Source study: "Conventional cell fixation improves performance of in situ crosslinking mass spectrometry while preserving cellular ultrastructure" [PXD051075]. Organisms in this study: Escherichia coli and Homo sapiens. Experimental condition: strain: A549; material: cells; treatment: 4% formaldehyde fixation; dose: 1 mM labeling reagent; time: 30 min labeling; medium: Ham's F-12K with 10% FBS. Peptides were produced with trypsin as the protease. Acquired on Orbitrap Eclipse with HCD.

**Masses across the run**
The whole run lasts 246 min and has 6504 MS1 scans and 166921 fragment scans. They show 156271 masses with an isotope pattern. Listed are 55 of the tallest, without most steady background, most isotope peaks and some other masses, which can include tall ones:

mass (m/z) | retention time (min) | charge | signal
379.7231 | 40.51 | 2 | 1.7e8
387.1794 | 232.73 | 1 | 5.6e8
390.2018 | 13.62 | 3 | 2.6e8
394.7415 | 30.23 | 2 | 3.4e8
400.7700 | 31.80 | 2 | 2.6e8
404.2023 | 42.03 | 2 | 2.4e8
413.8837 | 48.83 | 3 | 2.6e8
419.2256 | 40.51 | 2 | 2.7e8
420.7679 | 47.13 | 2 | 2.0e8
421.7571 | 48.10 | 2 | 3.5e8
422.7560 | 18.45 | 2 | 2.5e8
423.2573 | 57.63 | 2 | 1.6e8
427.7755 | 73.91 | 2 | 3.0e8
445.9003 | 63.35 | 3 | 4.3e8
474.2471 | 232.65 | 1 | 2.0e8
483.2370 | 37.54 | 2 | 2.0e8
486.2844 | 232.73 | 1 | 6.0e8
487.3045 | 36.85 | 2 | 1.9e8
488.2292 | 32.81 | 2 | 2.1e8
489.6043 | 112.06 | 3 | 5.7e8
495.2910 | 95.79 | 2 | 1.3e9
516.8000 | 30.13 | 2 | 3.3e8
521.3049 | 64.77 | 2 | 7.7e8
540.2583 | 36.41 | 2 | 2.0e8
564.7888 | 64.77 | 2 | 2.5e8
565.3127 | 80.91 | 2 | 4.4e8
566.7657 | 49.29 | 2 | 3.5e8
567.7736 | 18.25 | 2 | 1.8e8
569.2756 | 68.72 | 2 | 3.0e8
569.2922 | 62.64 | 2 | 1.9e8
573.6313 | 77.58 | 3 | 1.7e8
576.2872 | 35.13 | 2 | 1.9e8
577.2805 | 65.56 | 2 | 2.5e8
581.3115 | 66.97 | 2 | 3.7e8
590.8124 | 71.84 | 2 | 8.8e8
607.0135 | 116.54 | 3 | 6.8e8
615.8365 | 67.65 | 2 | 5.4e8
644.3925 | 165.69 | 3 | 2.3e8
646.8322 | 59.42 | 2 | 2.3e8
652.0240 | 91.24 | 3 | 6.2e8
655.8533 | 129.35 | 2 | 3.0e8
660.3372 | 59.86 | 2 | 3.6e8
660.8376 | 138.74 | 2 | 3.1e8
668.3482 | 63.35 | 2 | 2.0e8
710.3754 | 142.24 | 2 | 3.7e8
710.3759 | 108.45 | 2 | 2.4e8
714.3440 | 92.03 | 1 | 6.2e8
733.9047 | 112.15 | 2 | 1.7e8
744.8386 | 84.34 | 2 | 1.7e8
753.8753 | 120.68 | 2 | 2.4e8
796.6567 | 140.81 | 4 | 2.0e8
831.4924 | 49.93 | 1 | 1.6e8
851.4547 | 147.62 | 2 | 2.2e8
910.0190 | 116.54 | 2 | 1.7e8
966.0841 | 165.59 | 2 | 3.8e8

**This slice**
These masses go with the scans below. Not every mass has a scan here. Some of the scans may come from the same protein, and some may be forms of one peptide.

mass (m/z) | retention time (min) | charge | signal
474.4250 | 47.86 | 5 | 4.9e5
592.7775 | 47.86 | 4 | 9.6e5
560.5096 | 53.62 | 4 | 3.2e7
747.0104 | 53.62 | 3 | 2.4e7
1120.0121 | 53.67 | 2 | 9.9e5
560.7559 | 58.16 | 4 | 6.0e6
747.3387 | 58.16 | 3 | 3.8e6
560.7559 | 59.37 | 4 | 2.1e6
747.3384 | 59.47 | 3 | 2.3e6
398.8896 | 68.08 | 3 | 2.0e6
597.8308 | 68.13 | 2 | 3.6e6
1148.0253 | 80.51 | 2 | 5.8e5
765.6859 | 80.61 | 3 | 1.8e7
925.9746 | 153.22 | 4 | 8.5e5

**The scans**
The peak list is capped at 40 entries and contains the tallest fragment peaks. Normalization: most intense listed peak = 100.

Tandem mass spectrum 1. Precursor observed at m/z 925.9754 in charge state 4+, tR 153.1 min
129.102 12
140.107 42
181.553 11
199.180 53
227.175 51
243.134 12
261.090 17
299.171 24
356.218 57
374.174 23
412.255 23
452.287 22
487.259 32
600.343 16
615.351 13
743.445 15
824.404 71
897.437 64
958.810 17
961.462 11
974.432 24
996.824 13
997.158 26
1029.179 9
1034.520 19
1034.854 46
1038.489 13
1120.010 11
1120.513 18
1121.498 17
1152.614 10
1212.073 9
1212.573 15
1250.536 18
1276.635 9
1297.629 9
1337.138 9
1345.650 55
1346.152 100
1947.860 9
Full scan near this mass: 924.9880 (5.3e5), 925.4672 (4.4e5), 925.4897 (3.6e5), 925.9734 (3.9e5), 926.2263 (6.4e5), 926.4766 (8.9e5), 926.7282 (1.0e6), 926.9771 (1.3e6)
Match: LLEMILNK[Propionyl]PGLK[Propionyl]YKPVC[Carbamidomethyl]NQVEC[Carbamidomethyl]HPYFNQR (0.85); anything else (0.15)
From: Aldo-keto reductase family 1 member C2 (AKR1C2, P52895)
Interpreted peaks: 199.180 = a2, 227.175 = b2, 243.134 = int(LE), 261.090 = int(EM), 299.171 = int(NK[Propionyl]), 356.218 = b3, 374.174 = int(LEM), 412.255 = int(LNK[Propionyl]), 452.287 = int(K[Propionyl]PGL), 487.259 = b4, 600.343 = b5, 615.351 = int(PGLK[Propionyl]Y), 743.445 = int(PGLK[Propionyl]YK), 824.404 = y6, 897.437 = y21^3, 958.810 = y22^3, 961.462 = y7, 974.432 = y15^2, 996.824 = y23^3, 997.158 = y23^3 isotope, 1034.520 = y24^3, 1034.854 = y24^3 isotope, 1038.489 = y16^2, 1120.010 = y17^2, 1120.513 = y17^2 isotope, 1121.498 = y8, 1212.073 = y18^2, 1212.573 = y18^2 isotope, 1250.536 = y9, 1337.138 = y21-NH3^2, 1345.650 = y21^2, 1346.152 = y21^2 isotope, 1947.860 = y15

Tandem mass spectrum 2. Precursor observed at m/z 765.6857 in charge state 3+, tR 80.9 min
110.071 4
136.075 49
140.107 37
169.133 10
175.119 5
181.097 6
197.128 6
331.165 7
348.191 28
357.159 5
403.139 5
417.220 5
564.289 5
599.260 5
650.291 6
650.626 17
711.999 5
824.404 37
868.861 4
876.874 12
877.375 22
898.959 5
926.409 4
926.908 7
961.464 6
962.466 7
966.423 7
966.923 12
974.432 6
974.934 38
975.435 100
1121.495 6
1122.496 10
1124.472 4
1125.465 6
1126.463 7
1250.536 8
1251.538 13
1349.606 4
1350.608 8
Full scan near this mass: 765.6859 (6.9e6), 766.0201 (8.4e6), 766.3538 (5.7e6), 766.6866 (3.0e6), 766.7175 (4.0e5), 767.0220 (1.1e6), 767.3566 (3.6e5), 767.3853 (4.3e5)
Compared with scan 1, the neutral mass is about 1405.84 Da lighter. Shared peaks include scan 1's y6, y7, y8, y9 and y15^2.
Match: YK[Propionyl]PVC[Carbamidomethyl]NQVEC[Carbamidomethyl]HPYFNQR (0.90)
From: Aldo-keto reductase family 1 member C2 (AKR1C2, P52895) (or a close relative)
Interpreted peaks: 110.071 = Imm-H, 136.075 = Imm-Y, 175.119 = y1, 331.165 = b2-NH3, 348.191 = b2, 357.159 = int(PVC[Carbamidomethyl]), 403.139 = int(C[Carbamidomethyl]NQ), 417.220 = y3, 564.289 = y4, 599.260 = int(PVC[Carbamidomethyl]NQ), 650.291 = int(PYFNQ), 824.404 = y6, 961.464 = y7, 962.466 = y7 isotope, 974.432 = y15^2, 1121.495 = y8, 1250.536 = y9, 1349.606 = y10

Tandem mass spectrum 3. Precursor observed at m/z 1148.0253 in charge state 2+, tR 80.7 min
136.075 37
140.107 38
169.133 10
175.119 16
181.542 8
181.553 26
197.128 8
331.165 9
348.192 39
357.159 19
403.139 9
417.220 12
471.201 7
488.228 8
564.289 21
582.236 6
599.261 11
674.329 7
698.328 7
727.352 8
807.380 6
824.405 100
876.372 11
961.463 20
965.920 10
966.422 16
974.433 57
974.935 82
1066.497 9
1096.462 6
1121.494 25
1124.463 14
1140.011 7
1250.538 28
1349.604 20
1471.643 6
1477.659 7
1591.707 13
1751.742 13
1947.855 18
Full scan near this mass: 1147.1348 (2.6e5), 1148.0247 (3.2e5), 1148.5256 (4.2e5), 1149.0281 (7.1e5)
The same neutral mass as scan 2, at another charge and at about the same time. The peaks in common include that scan's y3, y4, y6, y7, y8, y9, y10 and y15^2.
Match: YK[Propionyl]PVC[Carbamidomethyl]NQVEC[Carbamidomethyl]HPYFNQR (0.90)
From: Aldo-keto reductase family 1 member C2 (AKR1C2, P52895) (or a close relative)
Interpreted peaks: 136.075 = Imm-Y, 169.133 = int(PV-CO), 175.119 = y1, 197.128 = int(PV), 331.165 = b2-NH3, 348.192 = b2, 357.159 = int(PVC[Carbamidomethyl]), 403.139 = int(C[Carbamidomethyl]NQ), 417.220 = y3, 471.201 = int(PVC[Carbamidomethyl]N), 564.289 = y4, 599.261 = int(PVC[Carbamidomethyl]NQ), 698.328 = int(PVC[Carbamidomethyl]NQV), 727.352 = y5, 807.380 = y6-NH3, 824.405 = y6, 876.372 = y13^2, 961.463 = y7, 965.920 = y15-NH3^2, 966.422 = y15-NH3^2 isotope, 974.433 = y15^2, 974.935 = y15^2 isotope, 1066.497 = y16^2, 1121.494 = y8, 1250.538 = y9, 1349.604 = y10, 1471.643 = b11, 1477.659 = y11, 1591.707 = y12, 1751.742 = y13, 1947.855 = y15

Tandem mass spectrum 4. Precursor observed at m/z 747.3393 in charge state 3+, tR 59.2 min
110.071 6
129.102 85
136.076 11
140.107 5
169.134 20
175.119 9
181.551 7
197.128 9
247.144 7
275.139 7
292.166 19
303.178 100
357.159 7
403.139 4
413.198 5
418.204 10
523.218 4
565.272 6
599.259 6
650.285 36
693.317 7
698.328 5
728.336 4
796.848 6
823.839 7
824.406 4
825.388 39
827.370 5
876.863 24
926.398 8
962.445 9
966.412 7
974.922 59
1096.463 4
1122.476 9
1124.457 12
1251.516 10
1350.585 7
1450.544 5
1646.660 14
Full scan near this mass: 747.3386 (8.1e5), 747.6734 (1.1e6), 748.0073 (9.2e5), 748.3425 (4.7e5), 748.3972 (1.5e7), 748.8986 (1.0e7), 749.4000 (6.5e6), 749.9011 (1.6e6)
Match: YKPVC[Carbamidomethyl]NQVEC[Carbamidomethyl]HPYFN[Deamidated]QR (0.99)
From: Aldo-keto reductase family 1 member C2 (AKR1C2, P52895) (or a close relative)
Interpreted peaks: 110.071 = Imm-H, 136.076 = Imm-Y, 169.134 = int(PV-CO), 175.119 = y1, 197.128 = int(PV), 275.139 = b2-NH3, 292.166 = b2, 303.178 = y2, 357.159 = int(PVC[Carbamidomethyl]), 403.139 = int(C[Carbamidomethyl]NQ), 413.198 = y6^2, 418.204 = y3, 523.218 = int(PYFN[Deamidated]), 565.272 = y4, 599.259 = int(PVC[Carbamidomethyl]NQ), 650.285 = y15^3, 698.328 = int(PVC[Carbamidomethyl]NQV), 728.336 = y5, 796.848 = y12^2, 825.388 = y6, 876.863 = y13^2, 926.398 = y14^2, 962.445 = y7, 966.412 = y15-NH3^2, 974.922 = y15^2, 1122.476 = y8, 1251.516 = y9, 1350.585 = y10

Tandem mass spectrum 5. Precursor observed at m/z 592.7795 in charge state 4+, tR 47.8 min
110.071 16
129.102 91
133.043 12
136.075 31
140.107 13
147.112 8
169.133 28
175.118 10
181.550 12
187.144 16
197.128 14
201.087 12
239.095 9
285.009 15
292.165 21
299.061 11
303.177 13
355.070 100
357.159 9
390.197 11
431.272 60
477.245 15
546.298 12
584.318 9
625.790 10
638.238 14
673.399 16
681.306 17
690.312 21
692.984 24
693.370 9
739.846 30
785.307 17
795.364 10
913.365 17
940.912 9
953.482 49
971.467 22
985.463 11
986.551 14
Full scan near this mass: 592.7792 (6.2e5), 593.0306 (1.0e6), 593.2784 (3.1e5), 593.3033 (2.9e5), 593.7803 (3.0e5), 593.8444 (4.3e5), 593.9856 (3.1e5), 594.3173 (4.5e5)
Compared with scan 4, this peptide measures about 128.09 Da heavier. Recurring here: that scan's b2. Shifted by that mass, divided by the ion's charge: scan 4's y2 to 431.272 (y3 here), y3 to 546.298 (y4 here), y4 to 693.370 (y5 here), y6 to 953.482 (y7 here), y6^2 to 477.245 (y7^2 here).
Match: YKPVC[Carbamidomethyl]NQVEC[Carbamidomethyl]HPYFN[Deamidated]QRK (0.98)
From: Aldo-keto reductase family 1 member C2 (AKR1C2, P52895) (or a close relative)
Interpreted peaks: 110.071 = Imm-H, 129.102 = y1-H2O, 133.043 = Imm-C(cam), 136.075 = Imm-Y, 147.112 = y1, 169.133 = int(PV-CO), 197.128 = int(PV), 292.165 = b2, 357.159 = int(PVC[Carbamidomethyl]), 431.272 = y3, 477.245 = y7^2, 546.298 = y4, 625.790 = y9^2, 681.306 = y10-H2O^2, 690.312 = y10^2, 692.984 = y16^3, 693.370 = y5, 739.846 = y11^2, 795.364 = y12-NH3^2, 940.912 = y14^2, 953.482 = y7

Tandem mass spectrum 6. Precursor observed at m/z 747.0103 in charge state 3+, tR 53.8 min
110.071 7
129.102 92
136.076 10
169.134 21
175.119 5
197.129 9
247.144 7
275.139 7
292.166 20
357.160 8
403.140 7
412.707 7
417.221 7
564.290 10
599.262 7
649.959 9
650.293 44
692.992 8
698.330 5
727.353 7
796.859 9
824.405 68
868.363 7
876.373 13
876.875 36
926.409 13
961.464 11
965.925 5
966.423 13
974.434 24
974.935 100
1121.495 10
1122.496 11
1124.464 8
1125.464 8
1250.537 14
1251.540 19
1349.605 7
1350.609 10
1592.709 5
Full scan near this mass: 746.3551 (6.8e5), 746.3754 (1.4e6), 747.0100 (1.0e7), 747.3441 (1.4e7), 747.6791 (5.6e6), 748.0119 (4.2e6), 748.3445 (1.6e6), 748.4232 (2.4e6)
Against scan 4, this peptide measures about 0.99 Da lighter. Shared peaks include scan 4's b2 and y1. Shifted by that mass, divided by the ion's charge: scan 4's y3 to 417.221, y4 to 564.290, y5 to 727.353, y6 to 824.405, y6^2 to 412.707.
Match: YKPVC[Carbamidomethyl]NQVEC[Carbamidomethyl]HPYFNQR (0.99)
From: Aldo-keto reductase family 1 member C2 (AKR1C2, P52895) (or a close relative)
Interpreted peaks: 110.071 = Imm-H, 136.076 = Imm-Y, 175.119 = y1, 275.139 = b2-NH3, 292.166 = b2, 357.160 = int(PVC[Carbamidomethyl]), 403.140 = int(C[Carbamidomethyl]NQ), 412.707 = y6^2, 417.221 = y3, 564.290 = y4, 599.262 = int(PVC[Carbamidomethyl]NQ), 649.959 = y15^3, 650.293 = int(PYFNQ), 698.330 = int(PVC[Carbamidomethyl]NQV), 727.353 = y5, 824.405 = y6, 876.373 = y13^2, 961.464 = y7, 965.925 = y15-NH3^2, 974.434 = y15^2, 1121.495 = y8, 1122.496 = y8 isotope, 1250.537 = y9, 1251.540 = y9 isotope, 1349.605 = y10, 1350.609 = y10 isotope

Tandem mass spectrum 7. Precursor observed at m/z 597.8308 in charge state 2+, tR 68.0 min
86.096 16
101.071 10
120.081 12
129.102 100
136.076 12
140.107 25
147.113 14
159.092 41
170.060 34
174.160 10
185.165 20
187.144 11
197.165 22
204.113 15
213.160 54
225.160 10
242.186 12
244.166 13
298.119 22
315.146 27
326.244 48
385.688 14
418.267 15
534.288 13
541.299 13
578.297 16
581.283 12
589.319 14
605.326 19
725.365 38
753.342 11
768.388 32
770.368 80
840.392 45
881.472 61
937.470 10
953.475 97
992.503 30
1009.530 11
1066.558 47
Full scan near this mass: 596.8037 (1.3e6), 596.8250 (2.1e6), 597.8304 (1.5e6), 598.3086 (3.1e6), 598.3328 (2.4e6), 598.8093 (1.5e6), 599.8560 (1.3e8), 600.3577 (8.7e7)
Match: KLLDFC[Carbamidomethyl]K[Propionyl]SK (0.85); anything else (0.15)
From: Aldo-keto reductase family 1 member C2 (AKR1C2, P52895) (or a close relative)
Interpreted peaks: 86.096 = Imm-L/I, 120.081 = Imm-F, 129.102 = y1-H2O, 147.113 = y1, 225.160 = b2-NH3, 242.186 = b2, 418.267 = y3, 578.297 = y4, 589.319 = precursor-NH3^2, 725.365 = y5, 840.392 = y6, 953.475 = y7, 1066.558 = y8

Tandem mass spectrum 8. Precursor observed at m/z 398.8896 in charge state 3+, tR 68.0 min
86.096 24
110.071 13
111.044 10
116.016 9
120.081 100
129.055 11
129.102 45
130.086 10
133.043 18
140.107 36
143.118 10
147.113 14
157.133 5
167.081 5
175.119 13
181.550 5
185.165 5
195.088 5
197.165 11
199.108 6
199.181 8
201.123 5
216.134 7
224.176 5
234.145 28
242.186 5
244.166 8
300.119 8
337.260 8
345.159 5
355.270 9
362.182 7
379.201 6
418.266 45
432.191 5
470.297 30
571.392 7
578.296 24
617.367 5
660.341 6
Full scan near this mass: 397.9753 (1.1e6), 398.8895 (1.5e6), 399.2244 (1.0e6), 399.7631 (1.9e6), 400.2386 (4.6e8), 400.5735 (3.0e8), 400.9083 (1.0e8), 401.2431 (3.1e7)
Same neutral mass as scan 7, at another charge and at about the same time. Recurring here: that scan's b2, y1, y3 and y4.
Match: KLLDFC[Carbamidomethyl]K[Propionyl]SK (0.90)
From: Aldo-keto reductase family 1 member C2 (AKR1C2, P52895) (or a close relative)
Interpreted peaks: 86.096 = Imm-L/I, 120.081 = Imm-F, 129.102 = y1-H2O, 130.086 = y1-NH3, 133.043 = Imm-C(cam), 147.113 = y1, 201.123 = y3-NH3^2, 216.134 = y2-H2O, 224.176 = b2-H2O, 234.145 = y2, 242.186 = b2, 337.260 = b3-H2O, 345.159 = int(C[Carbamidomethyl]K[Propionyl]), 355.270 = b3, 418.266 = y3, 432.191 = int(C[Carbamidomethyl]K[Propionyl]S), 470.297 = b4, 578.296 = y4, 617.367 = b5

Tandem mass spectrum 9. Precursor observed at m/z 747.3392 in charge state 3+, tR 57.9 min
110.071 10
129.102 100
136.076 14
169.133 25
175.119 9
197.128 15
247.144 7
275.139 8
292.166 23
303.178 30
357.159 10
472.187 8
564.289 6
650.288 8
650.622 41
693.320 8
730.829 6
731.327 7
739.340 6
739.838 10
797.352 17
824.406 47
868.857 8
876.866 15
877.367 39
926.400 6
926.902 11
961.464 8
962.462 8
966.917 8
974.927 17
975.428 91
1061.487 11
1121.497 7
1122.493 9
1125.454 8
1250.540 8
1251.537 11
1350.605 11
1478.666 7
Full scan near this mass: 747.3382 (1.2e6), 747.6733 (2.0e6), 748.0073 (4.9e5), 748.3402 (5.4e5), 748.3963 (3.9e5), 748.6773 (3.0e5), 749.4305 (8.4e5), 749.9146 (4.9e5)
Same precursor as scan 4. A modification may sit on another residue here, which would move the fragments between the two sites. Recurring here: that scan's b2, y1, y2, y13^2, y14^2, y15^2 and y15^3.
Match: YKPVC[Carbamidomethyl]N[Deamidated]QVEC[Carbamidomethyl]HPYFNQR (0.95); YKPVC[Carbamidomethyl]NQ[Deamidated]VEC[Carbamidomethyl]HPYFNQR (0.05)
Positional isomers that this scan does not fully resolve.
From: Aldo-keto reductase family 1 member C2 (AKR1C2, P52895) (or a close relative)
Interpreted peaks, taking the likeliest candidate: 110.071 = Imm-H, 136.076 = Imm-Y, 175.119 = y1, 275.139 = b2-NH3, 292.166 = b2, 303.178 = y2, 357.159 = int(PVC[Carbamidomethyl]), 472.187 = int(PVC[Carbamidomethyl]N[Deamidated]), 564.289 = y4, 650.288 = y15^3, 730.829 = y11-NH3^2, 731.327 = y11-NH3^2 isotope, 739.340 = y11^2, 739.838 = y11^2 isotope, 824.406 = y6, 876.866 = y13^2, 926.400 = y14^2, 926.902 = y14^2 isotope, 961.464 = y7, 962.462 = y7 isotope, 974.927 = y15^2, 1121.497 = y8, 1122.493 = y8 isotope, 1250.540 = y9, 1251.537 = y9 isotope

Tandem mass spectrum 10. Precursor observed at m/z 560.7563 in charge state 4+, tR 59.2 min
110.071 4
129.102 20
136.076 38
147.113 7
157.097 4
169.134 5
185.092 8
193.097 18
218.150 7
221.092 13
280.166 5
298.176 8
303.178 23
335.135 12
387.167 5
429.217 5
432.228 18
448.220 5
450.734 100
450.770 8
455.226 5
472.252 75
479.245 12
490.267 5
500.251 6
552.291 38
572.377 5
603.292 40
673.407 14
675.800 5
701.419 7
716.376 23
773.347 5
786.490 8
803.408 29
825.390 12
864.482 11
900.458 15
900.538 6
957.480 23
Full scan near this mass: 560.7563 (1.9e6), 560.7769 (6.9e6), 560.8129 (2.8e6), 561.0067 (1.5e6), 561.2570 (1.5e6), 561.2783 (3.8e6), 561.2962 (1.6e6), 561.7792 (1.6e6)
Match: YKPVC[Carbamidomethyl]NQVEC[Carbamidomethyl]HPYFN[Deamidated]QR (0.30); anything else (0.70)
From: Aldo-keto reductase family 1 member C2 (AKR1C2, P52895) (or a close relative), if the peptide is right
Interpreted peaks: 110.071 = Imm-H, 136.076 = Imm-Y, 303.178 = y2, 675.800 = y10^2, 825.390 = y6

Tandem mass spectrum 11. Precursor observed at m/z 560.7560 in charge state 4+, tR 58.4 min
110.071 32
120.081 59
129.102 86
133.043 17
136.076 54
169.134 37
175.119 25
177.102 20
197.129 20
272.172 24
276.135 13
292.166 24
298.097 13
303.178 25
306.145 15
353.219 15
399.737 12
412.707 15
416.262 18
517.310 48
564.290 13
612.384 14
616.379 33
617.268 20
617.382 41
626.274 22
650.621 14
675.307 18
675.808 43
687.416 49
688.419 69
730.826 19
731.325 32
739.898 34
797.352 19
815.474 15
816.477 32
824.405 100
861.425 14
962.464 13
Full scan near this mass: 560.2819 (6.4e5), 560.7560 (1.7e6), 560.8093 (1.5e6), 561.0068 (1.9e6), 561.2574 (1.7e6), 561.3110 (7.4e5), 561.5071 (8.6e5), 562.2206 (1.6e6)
Same neutral mass as scan 9, in a different charge state. The peaks in common include that scan's b2, y1, y2, y4 and y6.
Match: YKPVC[Carbamidomethyl]N[Deamidated]QVEC[Carbamidomethyl]HPYFNQR (0.75); YKPVC[Carbamidomethyl]NQ[Deamidated]VEC[Carbamidomethyl]HPYFNQR (0.10); anything else (0.15)
Positional isomers that this scan does not fully resolve.
From: Aldo-keto reductase family 1 member C2 (AKR1C2, P52895) (or a close relative)
Interpreted peaks, taking the likeliest candidate: 110.071 = Imm-H, 120.081 = Imm-F, 133.043 = Imm-C(cam), 136.076 = Imm-Y, 175.119 = y1, 292.166 = b2, 303.178 = y2, 412.707 = y6^2, 564.290 = y4, 675.307 = y10^2, 730.826 = y11-NH3^2, 731.325 = y11-NH3^2 isotope, 824.405 = y6

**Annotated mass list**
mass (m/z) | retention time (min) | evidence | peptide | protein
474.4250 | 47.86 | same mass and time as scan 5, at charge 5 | YKPVC[Carbamidomethyl]NQVEC[Carbamidomethyl]HPYFN[Deamidated]QRK | AKR1C2 (or a close relative)
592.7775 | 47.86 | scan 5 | YKPVC[Carbamidomethyl]NQVEC[Carbamidomethyl]HPYFN[Deamidated]QRK | AKR1C2 (or a close relative)
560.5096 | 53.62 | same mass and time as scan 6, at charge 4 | YKPVC[Carbamidomethyl]NQVEC[Carbamidomethyl]HPYFNQR | AKR1C2 (or a close relative)
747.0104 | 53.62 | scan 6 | YKPVC[Carbamidomethyl]NQVEC[Carbamidomethyl]HPYFNQR | AKR1C2 (or a close relative)
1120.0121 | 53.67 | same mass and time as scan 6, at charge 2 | YKPVC[Carbamidomethyl]NQVEC[Carbamidomethyl]HPYFNQR | AKR1C2 (or a close relative)
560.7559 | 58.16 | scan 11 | YKPVC[Carbamidomethyl]N[Deamidated]QVEC[Carbamidomethyl]HPYFNQR (site uncertain) | AKR1C2 (or a close relative)
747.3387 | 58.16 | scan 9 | YKPVC[Carbamidomethyl]N[Deamidated]QVEC[Carbamidomethyl]HPYFNQR (site uncertain) | AKR1C2 (or a close relative)
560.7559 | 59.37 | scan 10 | YKPVC[Carbamidomethyl]NQVEC[Carbamidomethyl]HPYFN[Deamidated]QR (only a guess) | AKR1C2 (or a close relative), if the peptide is right
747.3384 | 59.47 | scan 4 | YKPVC[Carbamidomethyl]NQVEC[Carbamidomethyl]HPYFN[Deamidated]QR | AKR1C2 (or a close relative)
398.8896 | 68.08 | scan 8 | KLLDFC[Carbamidomethyl]K[Propionyl]SK | AKR1C2 (or a close relative)
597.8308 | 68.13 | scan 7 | KLLDFC[Carbamidomethyl]K[Propionyl]SK | AKR1C2 (or a close relative)
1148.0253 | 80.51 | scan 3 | YK[Propionyl]PVC[Carbamidomethyl]NQVEC[Carbamidomethyl]HPYFNQR | AKR1C2 (or a close relative)
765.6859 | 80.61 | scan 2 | YK[Propionyl]PVC[Carbamidomethyl]NQVEC[Carbamidomethyl]HPYFNQR | AKR1C2 (or a close relative)
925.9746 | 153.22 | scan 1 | LLEMILNK[Propionyl]PGLK[Propionyl]YKPVC[Carbamidomethyl]NQVEC[Carbamidomethyl]HPYFNQR | AKR1C2

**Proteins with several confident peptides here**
- Scans 1, 2, 3, 4, 5, 6, 7, 8, 9 and 11: 4 peptides of Aldo-keto reductase family 1 member C2 (AKR1C2, P52895). These scans cover residues 172-209 of its 323 residues. 3 of the peptides could also come from a close relative. Scan 10 may belong here too.